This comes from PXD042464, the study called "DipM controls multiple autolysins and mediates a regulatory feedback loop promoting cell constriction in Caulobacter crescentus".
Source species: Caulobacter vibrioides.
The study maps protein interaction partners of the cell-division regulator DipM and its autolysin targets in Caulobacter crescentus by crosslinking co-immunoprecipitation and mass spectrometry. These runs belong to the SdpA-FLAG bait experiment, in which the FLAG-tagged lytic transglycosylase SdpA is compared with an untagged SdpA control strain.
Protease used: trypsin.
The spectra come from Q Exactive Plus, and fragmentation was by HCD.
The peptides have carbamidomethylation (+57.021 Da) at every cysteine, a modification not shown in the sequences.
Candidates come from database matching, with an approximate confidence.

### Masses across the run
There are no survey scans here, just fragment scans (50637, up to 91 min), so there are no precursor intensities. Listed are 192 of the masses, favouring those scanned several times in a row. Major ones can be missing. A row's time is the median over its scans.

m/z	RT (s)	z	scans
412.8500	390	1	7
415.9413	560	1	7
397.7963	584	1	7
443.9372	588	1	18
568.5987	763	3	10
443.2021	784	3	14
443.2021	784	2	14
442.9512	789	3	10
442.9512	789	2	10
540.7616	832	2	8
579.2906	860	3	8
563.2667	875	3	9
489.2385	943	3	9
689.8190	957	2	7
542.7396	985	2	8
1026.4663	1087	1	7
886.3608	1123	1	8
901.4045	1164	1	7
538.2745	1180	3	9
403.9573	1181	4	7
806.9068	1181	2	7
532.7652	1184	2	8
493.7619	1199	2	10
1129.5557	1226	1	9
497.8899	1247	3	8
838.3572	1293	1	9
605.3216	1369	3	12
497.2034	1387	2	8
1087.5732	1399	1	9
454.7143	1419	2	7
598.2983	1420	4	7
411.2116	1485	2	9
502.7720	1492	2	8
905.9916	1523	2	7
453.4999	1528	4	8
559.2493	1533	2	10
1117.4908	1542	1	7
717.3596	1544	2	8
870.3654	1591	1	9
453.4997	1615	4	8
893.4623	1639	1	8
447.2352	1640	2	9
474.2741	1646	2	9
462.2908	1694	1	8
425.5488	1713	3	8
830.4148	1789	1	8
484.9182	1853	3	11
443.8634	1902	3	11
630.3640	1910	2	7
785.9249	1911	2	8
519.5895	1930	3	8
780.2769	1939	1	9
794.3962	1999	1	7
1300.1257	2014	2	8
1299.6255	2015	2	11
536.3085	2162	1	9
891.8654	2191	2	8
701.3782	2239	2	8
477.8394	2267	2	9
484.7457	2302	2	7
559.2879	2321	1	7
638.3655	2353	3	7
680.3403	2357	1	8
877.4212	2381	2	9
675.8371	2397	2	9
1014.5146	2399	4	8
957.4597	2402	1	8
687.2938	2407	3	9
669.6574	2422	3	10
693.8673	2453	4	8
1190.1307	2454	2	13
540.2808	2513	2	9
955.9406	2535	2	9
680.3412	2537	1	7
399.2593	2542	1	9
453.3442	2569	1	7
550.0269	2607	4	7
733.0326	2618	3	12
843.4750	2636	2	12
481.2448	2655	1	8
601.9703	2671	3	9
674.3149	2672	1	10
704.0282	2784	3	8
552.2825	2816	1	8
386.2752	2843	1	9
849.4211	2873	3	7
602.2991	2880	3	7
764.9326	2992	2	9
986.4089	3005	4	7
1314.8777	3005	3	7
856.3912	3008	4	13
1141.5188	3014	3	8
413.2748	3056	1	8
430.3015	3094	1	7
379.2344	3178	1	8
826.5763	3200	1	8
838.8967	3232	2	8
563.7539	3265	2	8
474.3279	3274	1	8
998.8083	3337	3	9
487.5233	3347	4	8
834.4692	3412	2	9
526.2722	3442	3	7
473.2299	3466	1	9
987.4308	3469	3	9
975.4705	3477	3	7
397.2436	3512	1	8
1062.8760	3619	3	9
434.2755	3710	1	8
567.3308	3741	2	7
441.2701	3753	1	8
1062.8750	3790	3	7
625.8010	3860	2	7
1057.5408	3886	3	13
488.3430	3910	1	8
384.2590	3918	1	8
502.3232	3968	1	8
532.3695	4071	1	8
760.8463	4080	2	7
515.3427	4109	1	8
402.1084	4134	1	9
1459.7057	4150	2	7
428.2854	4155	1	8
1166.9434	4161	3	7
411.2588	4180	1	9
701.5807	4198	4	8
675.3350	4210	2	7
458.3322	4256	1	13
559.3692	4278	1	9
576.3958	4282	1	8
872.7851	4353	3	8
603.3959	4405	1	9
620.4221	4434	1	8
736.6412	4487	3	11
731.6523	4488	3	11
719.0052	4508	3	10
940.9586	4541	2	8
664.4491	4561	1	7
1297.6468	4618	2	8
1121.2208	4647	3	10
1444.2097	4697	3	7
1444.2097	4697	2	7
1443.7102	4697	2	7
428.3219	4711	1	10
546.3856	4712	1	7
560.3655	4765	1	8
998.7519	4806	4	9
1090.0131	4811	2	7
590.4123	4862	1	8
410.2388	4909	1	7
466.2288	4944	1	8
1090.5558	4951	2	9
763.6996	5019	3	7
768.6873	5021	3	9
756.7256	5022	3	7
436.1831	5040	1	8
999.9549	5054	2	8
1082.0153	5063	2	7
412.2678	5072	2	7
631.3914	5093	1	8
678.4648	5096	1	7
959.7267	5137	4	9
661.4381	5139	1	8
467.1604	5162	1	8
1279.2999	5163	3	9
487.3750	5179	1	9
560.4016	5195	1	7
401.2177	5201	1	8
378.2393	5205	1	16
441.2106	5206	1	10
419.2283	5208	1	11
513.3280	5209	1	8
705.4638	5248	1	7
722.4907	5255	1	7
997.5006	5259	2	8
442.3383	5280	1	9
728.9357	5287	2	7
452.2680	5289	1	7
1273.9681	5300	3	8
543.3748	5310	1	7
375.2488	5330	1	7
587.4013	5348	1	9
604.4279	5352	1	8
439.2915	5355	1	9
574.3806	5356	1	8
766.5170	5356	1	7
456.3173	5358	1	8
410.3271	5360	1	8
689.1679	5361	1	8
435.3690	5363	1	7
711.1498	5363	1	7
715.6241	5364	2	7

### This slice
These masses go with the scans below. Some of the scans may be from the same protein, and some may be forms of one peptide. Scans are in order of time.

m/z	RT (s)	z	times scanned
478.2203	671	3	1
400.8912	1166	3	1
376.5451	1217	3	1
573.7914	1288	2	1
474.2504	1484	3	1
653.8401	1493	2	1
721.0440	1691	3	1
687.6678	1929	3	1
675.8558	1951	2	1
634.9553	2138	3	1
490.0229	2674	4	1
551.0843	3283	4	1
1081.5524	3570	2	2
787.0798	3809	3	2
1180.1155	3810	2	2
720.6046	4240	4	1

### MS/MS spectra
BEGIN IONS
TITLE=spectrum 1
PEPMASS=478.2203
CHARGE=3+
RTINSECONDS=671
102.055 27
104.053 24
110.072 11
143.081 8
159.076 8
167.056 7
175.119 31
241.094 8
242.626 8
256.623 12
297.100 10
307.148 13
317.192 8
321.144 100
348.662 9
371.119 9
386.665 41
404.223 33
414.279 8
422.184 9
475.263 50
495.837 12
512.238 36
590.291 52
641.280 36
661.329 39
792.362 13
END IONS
Peak annotations:
m/z 175.119: y1
m/z 317.192: y3
m/z 404.223: y4
m/z 475.263: y5
m/z 590.291: y6
m/z 661.329: y7
m/z 792.362: y8
m/z 512.238: b4
m/z 256.623: b4^2
m/z 641.280: b5
m/z 321.144: b5^2
m/z 386.665: b6^2
m/z 422.184: b7^2
m/z 143.081: internal AA
m/z 159.076: internal AS
m/z 102.055: imm. E
m/z 104.053: imm. M
m/z 110.072: imm. H
Top candidate: SMRHEMADASAAR
Conf.: 99%

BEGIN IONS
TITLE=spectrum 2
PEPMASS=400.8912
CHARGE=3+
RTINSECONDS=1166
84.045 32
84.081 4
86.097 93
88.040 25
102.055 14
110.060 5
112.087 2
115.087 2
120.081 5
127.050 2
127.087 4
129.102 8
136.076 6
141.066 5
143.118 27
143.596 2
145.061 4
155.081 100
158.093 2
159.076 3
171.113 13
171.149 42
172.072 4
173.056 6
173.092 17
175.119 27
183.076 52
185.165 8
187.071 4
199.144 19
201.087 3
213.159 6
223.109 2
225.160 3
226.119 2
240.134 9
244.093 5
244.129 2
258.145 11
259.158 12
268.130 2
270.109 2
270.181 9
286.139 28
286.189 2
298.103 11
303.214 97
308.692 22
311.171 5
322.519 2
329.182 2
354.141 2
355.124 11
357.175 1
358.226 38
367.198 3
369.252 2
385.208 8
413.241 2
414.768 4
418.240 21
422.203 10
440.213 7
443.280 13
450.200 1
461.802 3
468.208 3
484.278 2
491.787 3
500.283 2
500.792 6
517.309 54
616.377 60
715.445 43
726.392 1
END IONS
Peak annotations:
m/z 175.119: y1
m/z 303.214: y2
m/z 418.240: y3
m/z 517.309: y4
m/z 259.158: y4^2
m/z 616.377: y5
m/z 308.692: y5^2
m/z 715.445: y6
m/z 358.226: y6^2
m/z 414.768: y7^2
m/z 443.280: y8^2
m/z 500.792: y9^2
m/z 201.087: b2
m/z 158.093: y1-17
m/z 286.189: y2-17
m/z 143.596: y2-17^2
m/z 500.283: y4-17
m/z 491.787: y9-18^2
m/z 183.076: b2-18
m/z 298.103: b3-18
m/z 355.124: b4-18
m/z 468.208: b5-18
m/z 102.055: a1
m/z 173.092: a2
m/z 143.118: internal GI-28
m/z 145.061: internal DG-28
m/z 159.076: internal AD-28
m/z 171.113: internal GI
m/z 171.149: internal VV-28
m/z 173.056: internal DG
m/z 185.165: internal IV-28
m/z 187.071: internal AD
m/z 199.144: internal VV
m/z 213.159: internal IV
m/z 244.093: internal ADG
m/z 244.129: internal DK
m/z 270.181: internal GIV
m/z 286.139: internal DGI
m/z 357.175: internal ADGI
m/z 369.252: internal GIVV
m/z 385.208: internal DGIV
m/z 413.241: internal VVVD
m/z 84.045: imm. E-18
m/z 84.081: imm. K-17
m/z 86.097: imm. L/I
m/z 88.040: imm. D
m/z 112.087: imm. R-17
Top candidate: EADGIVVVDKR
Conf.: 99%

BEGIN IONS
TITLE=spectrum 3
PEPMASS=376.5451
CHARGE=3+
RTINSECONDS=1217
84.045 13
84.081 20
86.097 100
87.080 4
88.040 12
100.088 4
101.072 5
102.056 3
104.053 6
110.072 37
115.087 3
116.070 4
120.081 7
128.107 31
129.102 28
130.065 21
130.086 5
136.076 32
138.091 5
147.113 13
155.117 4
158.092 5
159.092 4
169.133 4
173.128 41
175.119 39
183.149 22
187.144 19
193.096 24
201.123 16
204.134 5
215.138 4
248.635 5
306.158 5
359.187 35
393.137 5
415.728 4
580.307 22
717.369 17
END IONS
Peak annotations:
m/z 147.113: y1
m/z 204.134: y2
m/z 580.307: y6
m/z 717.369: y7
m/z 359.187: y7^2
m/z 415.728: y8^2
m/z 201.123: b2
m/z 129.102: y1-18
m/z 130.086: y1-17
m/z 173.128: a2
m/z 84.081: imm. K-17
m/z 86.097: imm. L/I
m/z 110.072: imm. H
m/z 120.081: imm. F
Top candidate: VTPLHAGFTGK
Conf.: 99%

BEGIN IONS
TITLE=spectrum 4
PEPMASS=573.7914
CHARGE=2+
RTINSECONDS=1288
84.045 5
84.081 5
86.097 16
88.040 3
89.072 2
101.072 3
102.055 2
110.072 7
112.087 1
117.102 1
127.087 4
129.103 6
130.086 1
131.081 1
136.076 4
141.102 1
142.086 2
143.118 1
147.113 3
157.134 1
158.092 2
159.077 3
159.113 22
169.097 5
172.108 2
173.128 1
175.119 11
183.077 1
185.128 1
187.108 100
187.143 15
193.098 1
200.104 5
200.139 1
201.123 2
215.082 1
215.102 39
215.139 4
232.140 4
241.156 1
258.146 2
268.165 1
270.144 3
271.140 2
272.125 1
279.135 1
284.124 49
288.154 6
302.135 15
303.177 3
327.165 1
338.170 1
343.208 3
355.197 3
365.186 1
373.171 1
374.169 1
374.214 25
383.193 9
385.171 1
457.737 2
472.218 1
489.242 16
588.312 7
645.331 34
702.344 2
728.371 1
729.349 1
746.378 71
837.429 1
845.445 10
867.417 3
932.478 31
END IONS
Peak annotations:
m/z 175.119: y1
m/z 232.140: y2
m/z 303.177: y3
m/z 374.214: y4
m/z 489.242: y5
m/z 588.312: y6
m/z 645.331: y7
m/z 746.378: y8
m/z 845.445: y9
m/z 932.478: y10
m/z 215.102: b2
m/z 302.135: b3
m/z 158.092: y1-17
m/z 472.218: y5-17
m/z 728.371: y8-18
m/z 729.349: y8-17
m/z 457.737: y10-18^2
m/z 284.124: b3-18
m/z 383.193: b4-18
m/z 88.040: a1
m/z 187.108: a2
m/z 131.081: internal TG-28
m/z 159.077: internal TG
m/z 173.128: internal VT-28
m/z 200.104: internal AAG
m/z 201.123: internal VT
m/z 258.146: internal VTG
m/z 270.144: internal SVT-18
m/z 272.125: internal GVD
m/z 288.154: internal SVT
m/z 373.171: internal TGVD
m/z 112.087: imm. R-17
Top candidate: DVSVTGVDAAGR
Conf.: 99%

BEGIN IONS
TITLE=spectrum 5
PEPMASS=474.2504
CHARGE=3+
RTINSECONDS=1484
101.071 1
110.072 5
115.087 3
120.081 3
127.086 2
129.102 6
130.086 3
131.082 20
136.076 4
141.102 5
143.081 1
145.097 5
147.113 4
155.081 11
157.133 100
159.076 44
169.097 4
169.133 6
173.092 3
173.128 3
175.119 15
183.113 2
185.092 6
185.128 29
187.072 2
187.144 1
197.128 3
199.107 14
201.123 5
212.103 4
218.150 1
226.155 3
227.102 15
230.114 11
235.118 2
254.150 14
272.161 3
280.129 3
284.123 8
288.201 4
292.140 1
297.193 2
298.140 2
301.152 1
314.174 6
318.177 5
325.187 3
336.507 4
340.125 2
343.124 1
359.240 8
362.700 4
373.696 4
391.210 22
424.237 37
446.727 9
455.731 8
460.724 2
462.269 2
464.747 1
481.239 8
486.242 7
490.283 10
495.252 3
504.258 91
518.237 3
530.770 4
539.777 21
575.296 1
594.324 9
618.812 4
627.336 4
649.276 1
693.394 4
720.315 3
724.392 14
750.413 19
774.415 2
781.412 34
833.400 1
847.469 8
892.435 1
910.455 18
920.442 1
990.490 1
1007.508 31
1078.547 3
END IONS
Peak annotations:
m/z 175.119: y1
m/z 288.201: y2
m/z 359.240: y3
m/z 490.283: y4
m/z 627.336: y5
m/z 314.174: y5^2
m/z 724.392: y6
m/z 362.700: y6^2
m/z 781.412: y7
m/z 391.210: y7^2
m/z 910.455: y8
m/z 455.731: y8^2
m/z 1007.508: y9
m/z 504.258: y9^2
m/z 1078.547: y10
m/z 539.777: y10^2
m/z 575.296: y11^2
m/z 618.812: y12^2
m/z 185.128: b2
m/z 272.161: b3
m/z 446.727: y8-18^2
m/z 990.490: y9-17
m/z 495.252: y9-18^2
m/z 530.770: y10-18^2
m/z 254.150: b3-18
m/z 325.187: b4-18
m/z 157.133: a2
m/z 115.087: internal AA-28
m/z 127.086: internal GP-28
m/z 131.082: internal SA-28
m/z 141.102: internal AP-28
m/z 143.081: internal AA
m/z 155.081: internal GP
m/z 159.076: internal SA
m/z 169.097: internal AP
m/z 173.128: internal LS-28
m/z 183.113: internal LS-18
m/z 187.072: internal EG
m/z 199.107: internal PE-28
m/z 201.123: internal LS
m/z 212.103: internal SAA-18
m/z 227.102: internal PE
m/z 230.114: internal SAA
m/z 235.118: internal PH
m/z 280.129: internal APE-18
m/z 284.123: internal PEG
m/z 292.140: internal GPH
m/z 298.140: internal APE
m/z 518.237: internal PEGPH
m/z 649.276: internal PEGPHM
m/z 110.072: imm. H
Top candidate: ALSAAPEGPHMAIR
Conf.: 99%
Likely co-fragmented peptide: VPGVLYGGGK/2 at m/z 473.77, with y1 147.113, b2 197.128, y4 318.177, y5 481.239, y6 594.324, y7 693.394, y8 750.413, y9 847.469

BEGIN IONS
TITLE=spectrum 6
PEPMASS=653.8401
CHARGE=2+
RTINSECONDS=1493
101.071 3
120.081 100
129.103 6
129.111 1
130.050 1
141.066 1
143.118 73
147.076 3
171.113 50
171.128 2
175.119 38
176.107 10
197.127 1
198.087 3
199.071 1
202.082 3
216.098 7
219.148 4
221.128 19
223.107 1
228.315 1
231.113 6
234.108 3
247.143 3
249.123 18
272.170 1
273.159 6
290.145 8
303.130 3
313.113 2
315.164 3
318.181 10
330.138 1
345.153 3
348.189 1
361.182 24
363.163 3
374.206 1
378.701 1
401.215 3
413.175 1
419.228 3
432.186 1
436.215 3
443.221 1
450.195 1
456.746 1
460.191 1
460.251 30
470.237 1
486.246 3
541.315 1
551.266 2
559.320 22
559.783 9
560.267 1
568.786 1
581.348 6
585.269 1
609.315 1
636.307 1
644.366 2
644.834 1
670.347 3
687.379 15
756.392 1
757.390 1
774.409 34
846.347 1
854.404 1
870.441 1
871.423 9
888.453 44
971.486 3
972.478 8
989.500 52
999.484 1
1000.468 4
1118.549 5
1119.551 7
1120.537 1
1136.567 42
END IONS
Peak annotations:
m/z 175.119: y1
m/z 290.145: y2
m/z 361.182: y3
m/z 460.251: y4
m/z 559.320: y5
m/z 687.379: y6
m/z 774.409: y7
m/z 888.453: y8
m/z 989.500: y9
m/z 1136.567: y10
m/z 568.786: y10^2
m/z 171.113: b2
m/z 318.181: b3
m/z 419.228: b4
m/z 443.221: y4-17
m/z 670.347: y6-17
m/z 756.392: y7-18
m/z 757.390: y7-17
m/z 378.701: y7-18^2
m/z 870.441: y8-18
m/z 871.423: y8-17
m/z 436.215: y8-17^2
m/z 971.486: y9-18
m/z 972.478: y9-17
m/z 486.246: y9-18^2
m/z 1118.549: y10-18
m/z 1119.551: y10-17
m/z 559.783: y10-18^2
m/z 609.315: y11-18^2
m/z 401.215: b4-18
m/z 143.118: a2
m/z 644.834: precursor-18^2
m/z 198.087: internal TN-18
m/z 202.082: internal NS
m/z 216.098: internal TN
m/z 219.148: internal VF-28
m/z 221.128: internal FT-28
m/z 231.113: internal FT-18
m/z 247.143: internal VF
m/z 249.123: internal FT
m/z 303.130: internal TNS
m/z 315.164: internal SQV
m/z 330.138: internal NSQ
m/z 345.153: internal FTN-18
m/z 348.189: internal VFT
m/z 363.163: internal FTN
m/z 450.195: internal FTNS
m/z 101.071: imm. Q
m/z 120.081: imm. F
Top candidate: AVFTNSQVVADR
Conf.: 99%

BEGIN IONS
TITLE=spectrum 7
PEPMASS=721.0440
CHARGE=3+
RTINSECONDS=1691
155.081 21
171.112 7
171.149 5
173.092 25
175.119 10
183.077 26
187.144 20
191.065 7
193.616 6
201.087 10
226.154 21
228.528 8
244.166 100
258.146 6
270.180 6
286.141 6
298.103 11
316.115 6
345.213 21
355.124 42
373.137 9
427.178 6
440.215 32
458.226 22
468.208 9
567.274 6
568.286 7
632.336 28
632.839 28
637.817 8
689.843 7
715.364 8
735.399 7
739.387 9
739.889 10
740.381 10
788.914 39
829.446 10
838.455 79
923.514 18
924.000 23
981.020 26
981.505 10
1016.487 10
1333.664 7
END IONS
Compared with scan 2, this peptide measures about 960.46 Da heavier. Recurring here: that scan's b2. Shifted by that mass, divided by the ion's charge: that scan's y4^2 to 739.387 (y13^2 here), y5^2 to 788.914 (y14^2 here), y6^2 to 838.455 (y15^2 here), y8^2 to 923.514 (y17^2 here), y9^2 to 981.020 (y18^2 here).
Peak annotations:
m/z 244.166: y2
m/z 345.213: y3
m/z 735.399: y7
m/z 568.286: y10^2
m/z 632.336: y11^2
m/z 689.843: y12^2
m/z 739.387: y13^2
m/z 788.914: y14^2
m/z 838.455: y15^2
m/z 923.514: y17^2
m/z 981.020: y18^2
m/z 201.087: b2
m/z 316.115: b3
m/z 373.137: b4
m/z 226.154: y2-18
m/z 829.446: y15-18^2
m/z 183.077: b2-18
m/z 298.103: b3-18
m/z 355.124: b4-18
m/z 468.208: b5-18
m/z 567.274: b6-18
m/z 173.092: a2
m/z 715.364: precursor-17^3
m/z 171.112: internal GI
m/z 270.180: internal GIV
m/z 286.141: internal DGI
m/z 632.839: y11^2 M+1
m/z 739.889: y13^2 M+1
Top candidate: EADGIVVVDKREDGGYITPK
Conf.: 99%

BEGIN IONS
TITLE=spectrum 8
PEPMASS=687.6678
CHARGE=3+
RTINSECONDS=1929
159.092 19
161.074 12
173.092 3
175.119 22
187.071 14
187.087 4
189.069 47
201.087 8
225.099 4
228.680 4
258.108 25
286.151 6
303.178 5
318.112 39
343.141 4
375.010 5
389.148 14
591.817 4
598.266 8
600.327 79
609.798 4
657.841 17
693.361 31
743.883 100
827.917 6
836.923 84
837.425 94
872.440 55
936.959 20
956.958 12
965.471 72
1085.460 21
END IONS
Peak annotations:
m/z 175.119: y1
m/z 303.178: y2
m/z 600.327: y9^2
m/z 657.841: y10^2
m/z 693.361: y11^2
m/z 743.883: y12^2
m/z 836.923: y13^2
m/z 872.440: y14^2
m/z 936.959: y15^2
m/z 965.471: y16^2
m/z 189.069: b2
m/z 318.112: b3
m/z 389.148: b4
m/z 286.151: y2-17
m/z 591.817: y9-17^2
m/z 827.917: y13-18^2
m/z 956.958: y16-17^2
m/z 161.074: a2
m/z 173.092: internal TA
m/z 187.071: internal GE
m/z 201.087: internal EA
m/z 258.108: internal EQ
m/z 159.092: imm. W
m/z 837.425: y13^2 M+1
Top candidate: MGEAWTADEREQQLIQR
Conf.: 99%

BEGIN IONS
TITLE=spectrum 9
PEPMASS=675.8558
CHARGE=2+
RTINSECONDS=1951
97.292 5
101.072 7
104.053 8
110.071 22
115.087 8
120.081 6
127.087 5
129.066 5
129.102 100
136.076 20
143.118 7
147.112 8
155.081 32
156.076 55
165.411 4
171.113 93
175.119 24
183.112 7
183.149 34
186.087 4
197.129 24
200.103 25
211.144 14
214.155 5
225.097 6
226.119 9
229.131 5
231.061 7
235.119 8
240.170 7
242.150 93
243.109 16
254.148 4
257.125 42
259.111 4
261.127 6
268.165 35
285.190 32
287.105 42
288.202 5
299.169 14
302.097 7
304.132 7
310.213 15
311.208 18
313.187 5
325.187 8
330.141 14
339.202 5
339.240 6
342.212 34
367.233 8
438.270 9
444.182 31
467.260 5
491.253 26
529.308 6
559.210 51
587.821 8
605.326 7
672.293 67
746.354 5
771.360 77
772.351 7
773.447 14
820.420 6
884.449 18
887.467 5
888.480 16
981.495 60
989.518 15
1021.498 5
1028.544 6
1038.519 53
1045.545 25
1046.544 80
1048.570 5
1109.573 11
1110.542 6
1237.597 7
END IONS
Peak annotations:
m/z 156.076: y1
m/z 243.109: y2
m/z 330.141: y3
m/z 444.182: y4
m/z 559.210: y5
m/z 672.293: y6
m/z 771.360: y7
m/z 884.449: y8
m/z 981.495: y9
m/z 491.253: y9^2
m/z 1038.519: y10
m/z 171.113: b2
m/z 242.150: b3
m/z 313.187: b4
m/z 467.260: b6
m/z 225.097: y2-18
m/z 1021.498: y10-17
m/z 143.118: a2
m/z 214.155: a3
m/z 285.190: a4
m/z 101.072: internal GA-28
m/z 127.087: internal GP-28
m/z 129.066: internal GA
m/z 155.081: internal GP
m/z 183.149: internal PI-28
m/z 200.103: internal GAA
m/z 211.144: internal PI
m/z 226.119: internal AGP
m/z 257.125: internal GAAG
m/z 268.165: internal GPI
m/z 310.213: internal PIV
m/z 339.202: internal AGPI
m/z 367.233: internal GPIV
m/z 110.071: imm. H
Top candidate: IGAAGPIVIDNSSH
Conf.: 99%

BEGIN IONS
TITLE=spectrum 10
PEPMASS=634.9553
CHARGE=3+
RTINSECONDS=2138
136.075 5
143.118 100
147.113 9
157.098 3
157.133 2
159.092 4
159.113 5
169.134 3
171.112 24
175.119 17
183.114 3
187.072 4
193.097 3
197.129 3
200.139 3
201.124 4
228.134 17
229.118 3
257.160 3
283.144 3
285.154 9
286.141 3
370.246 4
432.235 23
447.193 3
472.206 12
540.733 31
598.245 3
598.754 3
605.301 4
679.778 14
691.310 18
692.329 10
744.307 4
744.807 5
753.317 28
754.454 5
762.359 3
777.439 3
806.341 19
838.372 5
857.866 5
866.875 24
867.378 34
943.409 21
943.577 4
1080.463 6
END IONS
Peak annotations:
m/z 175.119: y1
m/z 432.235: y3
m/z 691.310: y6
m/z 806.341: y7
m/z 943.409: y8
m/z 472.206: y8^2
m/z 1080.463: y9
m/z 540.733: y9^2
m/z 598.245: y10^2
m/z 679.778: y11^2
m/z 753.317: y12^2
m/z 838.372: y14^2
m/z 866.875: y15^2
m/z 171.112: b2
m/z 228.134: b3
m/z 285.154: b4
m/z 744.307: y12-18^2
m/z 744.807: y12-17^2
m/z 857.866: y15-18^2
m/z 143.118: a2
m/z 200.139: a3
m/z 257.160: a4
m/z 136.075: imm. Y
m/z 159.092: imm. W
m/z 867.378: y15^2 M+1
Top candidate: GIGGIFYDHHDSGDWAR
Conf.: 99%

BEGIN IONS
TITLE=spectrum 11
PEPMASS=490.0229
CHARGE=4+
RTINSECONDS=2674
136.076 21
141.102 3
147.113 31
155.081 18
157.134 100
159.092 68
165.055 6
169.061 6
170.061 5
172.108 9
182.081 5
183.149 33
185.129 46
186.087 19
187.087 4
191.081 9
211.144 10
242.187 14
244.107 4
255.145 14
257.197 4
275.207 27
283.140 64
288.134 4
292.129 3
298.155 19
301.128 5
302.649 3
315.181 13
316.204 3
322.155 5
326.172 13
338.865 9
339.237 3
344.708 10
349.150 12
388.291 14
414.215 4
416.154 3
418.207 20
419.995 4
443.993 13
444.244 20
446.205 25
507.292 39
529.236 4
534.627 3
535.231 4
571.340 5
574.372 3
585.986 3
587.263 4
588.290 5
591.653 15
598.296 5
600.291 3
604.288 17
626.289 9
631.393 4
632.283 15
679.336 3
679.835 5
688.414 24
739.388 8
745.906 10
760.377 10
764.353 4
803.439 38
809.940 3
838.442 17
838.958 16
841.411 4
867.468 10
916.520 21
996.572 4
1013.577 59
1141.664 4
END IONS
Peak annotations:
m/z 147.113: y1
m/z 275.207: y2
m/z 388.291: y3
m/z 574.372: y4
m/z 631.393: y5
m/z 316.204: y5^2
m/z 688.414: y6
m/z 344.708: y6^2
m/z 803.439: y7
m/z 916.520: y8
m/z 1013.577: y9
m/z 507.292: y9^2
m/z 1141.664: y10
m/z 571.340: y10^2
m/z 745.906: y12^2
m/z 809.940: y13^2
m/z 838.442: y14^2
m/z 591.653: y15^3
m/z 443.993: y15^4
m/z 185.129: b2
m/z 257.197: y2-18
m/z 157.134: a2
m/z 155.081: internal PG
m/z 183.149: internal PL-28
m/z 186.087: internal GQ
m/z 211.144: internal PL
m/z 242.187: internal IK
m/z 244.107: internal GW
m/z 283.140: internal PGQ
m/z 292.129: internal QY
m/z 301.128: internal GGW
m/z 315.181: internal WK
m/z 326.172: internal PLD
m/z 339.237: internal KPL
m/z 349.150: internal GQY
m/z 414.215: internal GGWI
m/z 416.154: internal DGGW
m/z 446.205: internal PGQY
m/z 535.231: internal GQYW
m/z 626.289: internal PLDGGW
m/z 632.283: internal PGQYW
m/z 760.377: internal PGQYWK
m/z 136.076: imm. Y
m/z 159.092: imm. W
m/z 444.244: y15^4 M+1
Top candidate: LAPGQYWKPLDGGWIKK
Conf.: 99%

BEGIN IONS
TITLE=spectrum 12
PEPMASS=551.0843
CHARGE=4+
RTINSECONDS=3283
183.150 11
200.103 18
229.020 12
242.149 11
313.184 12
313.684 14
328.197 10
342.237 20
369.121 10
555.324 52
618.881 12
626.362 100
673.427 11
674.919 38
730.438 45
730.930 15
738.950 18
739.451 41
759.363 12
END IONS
Peak annotations:
m/z 673.427: y6
m/z 674.919: y12^2
m/z 738.950: y13^2
m/z 328.197: b4
m/z 555.324: b6
m/z 626.362: b7
m/z 313.684: b7^2
m/z 730.438: y13-17^2
m/z 200.103: internal AQ
m/z 242.149: internal QI
m/z 313.184: internal QIA
Top candidate: KGAALNAVQIAQLLHDKGLLK
Conf.: 90%

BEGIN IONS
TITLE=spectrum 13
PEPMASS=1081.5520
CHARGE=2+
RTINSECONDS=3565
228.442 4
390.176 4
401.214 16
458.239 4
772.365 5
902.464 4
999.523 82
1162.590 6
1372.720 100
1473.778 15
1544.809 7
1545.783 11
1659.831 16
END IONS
Peak annotations:
m/z 401.214: y3
m/z 902.464: y7
m/z 999.523: y8
m/z 1162.590: y9
m/z 1372.720: y11
m/z 1473.778: y12
m/z 1544.809: y13
m/z 1659.831: y14
m/z 390.176: b4
m/z 772.365: b8-18
Top candidate: AFNGLDATPLYPPIYQPER
Conf.: 99%

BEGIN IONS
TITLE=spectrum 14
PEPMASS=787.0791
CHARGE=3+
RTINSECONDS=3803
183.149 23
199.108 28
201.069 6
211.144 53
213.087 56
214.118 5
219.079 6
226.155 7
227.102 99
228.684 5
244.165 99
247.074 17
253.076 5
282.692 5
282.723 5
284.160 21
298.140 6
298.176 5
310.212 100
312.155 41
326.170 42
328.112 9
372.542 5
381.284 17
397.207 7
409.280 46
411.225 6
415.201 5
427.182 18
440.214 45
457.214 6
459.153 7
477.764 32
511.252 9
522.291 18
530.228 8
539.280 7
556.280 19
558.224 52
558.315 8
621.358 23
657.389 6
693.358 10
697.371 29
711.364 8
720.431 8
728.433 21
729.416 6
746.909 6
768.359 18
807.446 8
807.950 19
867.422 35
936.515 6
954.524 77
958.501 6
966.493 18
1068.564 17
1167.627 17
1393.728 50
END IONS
Peak annotations:
m/z 244.165: y2
m/z 558.315: y5
m/z 657.389: y6
m/z 728.433: y7
m/z 954.524: y9
m/z 477.764: y9^2
m/z 1068.564: y10
m/z 1167.627: y11
m/z 1393.728: y13
m/z 697.371: y13^2
m/z 746.909: y14^2
m/z 247.074: b2
m/z 459.153: b4
m/z 558.224: b5
m/z 768.359: b7
m/z 867.422: b8
m/z 966.493: b9
m/z 226.155: y2-18
m/z 936.515: y9-18
m/z 219.079: a2
m/z 530.228: a5
m/z 298.140: internal PEA
m/z 298.176: internal SIP
m/z 310.212: internal VPL
m/z 312.155: internal PDV
m/z 326.170: internal VPE
m/z 328.112: internal DPD
m/z 397.207: internal PEAV
m/z 409.280: internal VPLV
m/z 427.182: internal DPDV
m/z 440.214: internal PEVN
m/z 511.252: internal PEAVN
m/z 522.291: internal PDVPL
m/z 621.358: internal PDVPLV
Top candidate: MDPDVPLVVPEVNPEAVNSIPK
Conf.: 99%

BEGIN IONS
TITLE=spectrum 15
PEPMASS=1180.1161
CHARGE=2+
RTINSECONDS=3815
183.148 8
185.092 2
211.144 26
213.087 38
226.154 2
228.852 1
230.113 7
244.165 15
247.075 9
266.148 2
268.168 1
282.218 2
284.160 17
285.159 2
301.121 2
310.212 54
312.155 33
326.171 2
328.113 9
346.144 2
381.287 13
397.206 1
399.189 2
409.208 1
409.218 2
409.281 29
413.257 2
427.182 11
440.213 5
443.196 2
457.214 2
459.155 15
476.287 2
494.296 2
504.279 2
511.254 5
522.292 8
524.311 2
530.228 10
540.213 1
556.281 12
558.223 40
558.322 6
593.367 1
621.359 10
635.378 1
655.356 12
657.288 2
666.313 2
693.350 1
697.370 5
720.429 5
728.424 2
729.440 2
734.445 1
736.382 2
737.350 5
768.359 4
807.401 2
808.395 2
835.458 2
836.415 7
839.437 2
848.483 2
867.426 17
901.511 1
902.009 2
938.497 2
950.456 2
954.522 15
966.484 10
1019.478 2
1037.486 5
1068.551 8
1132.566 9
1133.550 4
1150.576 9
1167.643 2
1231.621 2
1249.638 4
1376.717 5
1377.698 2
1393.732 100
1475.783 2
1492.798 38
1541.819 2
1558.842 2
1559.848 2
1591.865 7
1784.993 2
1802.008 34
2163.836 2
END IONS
Same neutral mass as scan 14, at another charge and at about the same time. Recurring here: scan 14's b8, y2, y5, y7, y9, y11, y13 and y13^2.
Peak annotations:
m/z 244.165: y2
m/z 558.322: y5
m/z 728.424: y7
m/z 954.522: y9
m/z 1167.643: y11
m/z 1393.732: y13
m/z 697.370: y13^2
m/z 1492.798: y14
m/z 1591.865: y15
m/z 1802.008: y17
m/z 901.511: y17^2
m/z 247.075: b2
m/z 459.155: b4
m/z 558.223: b5
m/z 768.359: b7
m/z 867.426: b8
m/z 226.154: y2-18
m/z 1376.717: y13-17
m/z 1475.783: y14-17
m/z 1784.993: y17-17
m/z 540.213: b5-18
m/z 530.228: a5
m/z 839.437: a8
m/z 183.148: internal PL-28
m/z 185.092: internal DP-28
m/z 211.144: internal PL
m/z 213.087: internal DP
m/z 310.212: internal VPL
m/z 312.155: internal PDV
m/z 326.171: internal VPE
m/z 328.113: internal DPD
m/z 397.206: internal PEAV
m/z 409.208: internal PDVP
m/z 409.281: internal VPLV
m/z 427.182: internal DPDV
m/z 440.213: internal PEVN
m/z 511.254: internal PEAVN
m/z 522.292: internal PDVPL
m/z 621.359: internal PDVPLV
m/z 635.378: internal PLVVPE
m/z 666.313: internal PEVNPE
m/z 902.009: y17^2 M+1
Top candidate: MDPDVPLVVPEVNPEAVNSIPK
Conf.: 99%

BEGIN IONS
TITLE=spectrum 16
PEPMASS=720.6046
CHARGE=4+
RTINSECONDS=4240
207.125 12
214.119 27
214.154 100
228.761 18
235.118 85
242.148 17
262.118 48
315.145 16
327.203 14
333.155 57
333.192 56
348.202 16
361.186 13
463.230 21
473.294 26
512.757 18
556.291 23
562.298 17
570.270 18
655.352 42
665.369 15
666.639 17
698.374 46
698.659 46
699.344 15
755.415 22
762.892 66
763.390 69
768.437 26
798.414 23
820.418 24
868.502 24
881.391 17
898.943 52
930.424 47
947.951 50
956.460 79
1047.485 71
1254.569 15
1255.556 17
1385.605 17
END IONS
Peak annotations:
m/z 333.192: y2
m/z 820.418: y6
m/z 512.757: y8^2
m/z 570.270: y9^2
m/z 1254.569: y10
m/z 1385.605: y11
m/z 930.424: y15^2
m/z 1047.485: y17^2
m/z 698.659: y17^3
m/z 242.148: b2
m/z 556.291: b5-18
m/z 655.352: b6-18
m/z 768.437: b7-18
m/z 665.369: b12-18^2
m/z 947.951: b17-18^2
m/z 214.154: a2
m/z 207.125: internal PH-28
m/z 214.119: internal NV
m/z 235.118: internal PH
m/z 262.118: internal FN
m/z 327.203: internal NVI
m/z 333.155: internal AFN
m/z 348.202: internal IPH
m/z 361.186: internal FNV
m/z 463.230: internal PHID
m/z 562.298: internal PHIDV
Top candidate: QIAFNVIPHIDVFMDDGFTKEEWK
Conf.: 90%

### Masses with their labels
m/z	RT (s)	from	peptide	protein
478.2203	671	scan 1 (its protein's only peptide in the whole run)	SMRHEMADASAAR	hfsE (rests on one peptide)
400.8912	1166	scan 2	EADGIVVVDKR	asd
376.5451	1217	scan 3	VTPLHAGFTGK	Glycosyltransferase family 99 protein WbsX (A0A0H3C4C1)
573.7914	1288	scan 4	DVSVTGVDAAGR	Glycosyltransferase family 99 protein WbsX (A0A0H3C4C1)
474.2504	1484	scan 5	ALSAAPEGPHMAIR	ACT domain protein (A0A0H3C6G6)
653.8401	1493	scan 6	AVFTNSQVVADR	Glycosyltransferase (A0A0H3C5G2)
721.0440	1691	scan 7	EADGIVVVDKREDGGYITPK	asd
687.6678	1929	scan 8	MGEAWTADEREQQLIQR	hemF
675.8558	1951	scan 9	IGAAGPIVIDNSSH	asd
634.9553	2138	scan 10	GIGGIFYDHHDSGDWAR	hemF
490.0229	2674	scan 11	LAPGQYWKPLDGGWIKK	DUF1318 domain-containing protein (A0A0H3CDZ2)
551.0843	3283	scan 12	KGAALNAVQIAQLLHDKGLLK	asd
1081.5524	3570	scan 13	AFNGLDATPLYPPIYQPER	Glycosyltransferase (A0A0H3C5G2)
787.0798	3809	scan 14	MDPDVPLVVPEVNPEAVNSIPK	asd
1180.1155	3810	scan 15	MDPDVPLVVPEVNPEAVNSIPK	asd
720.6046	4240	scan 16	QIAFNVIPHIDVFMDDGFTKEEWK	asd

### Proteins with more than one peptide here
- Scans 2, 7, 9, 12, 14, 15 and 16: 6 peptides of Aspartate-semialdehyde dehydrogenase (asd, A0A0H3C356). These scans cover residues 84-97, 100-121, 190-213, 264-283 and 317-337 of its 342 residues.
- Scans 3 and 4: 2 peptides of Glycosyltransferase family 99 protein WbsX (CCNA_00669, A0A0H3C4C1). These scans cover residues 13-24 and 449-459 of its 818 residues.
- Scans 6 and 13: 2 peptides of Glycosyltransferase (CCNA_01065, A0A0H3C5G2). These scans cover residues 131-142 and 145-163 of its 345 residues.
- Scans 8 and 10: 2 peptides of Oxygen-dependent coproporphyrinogen-III oxidase (hemF, B8GZX1). These scans cover residues 196-212 and 236-252 of its 290 residues.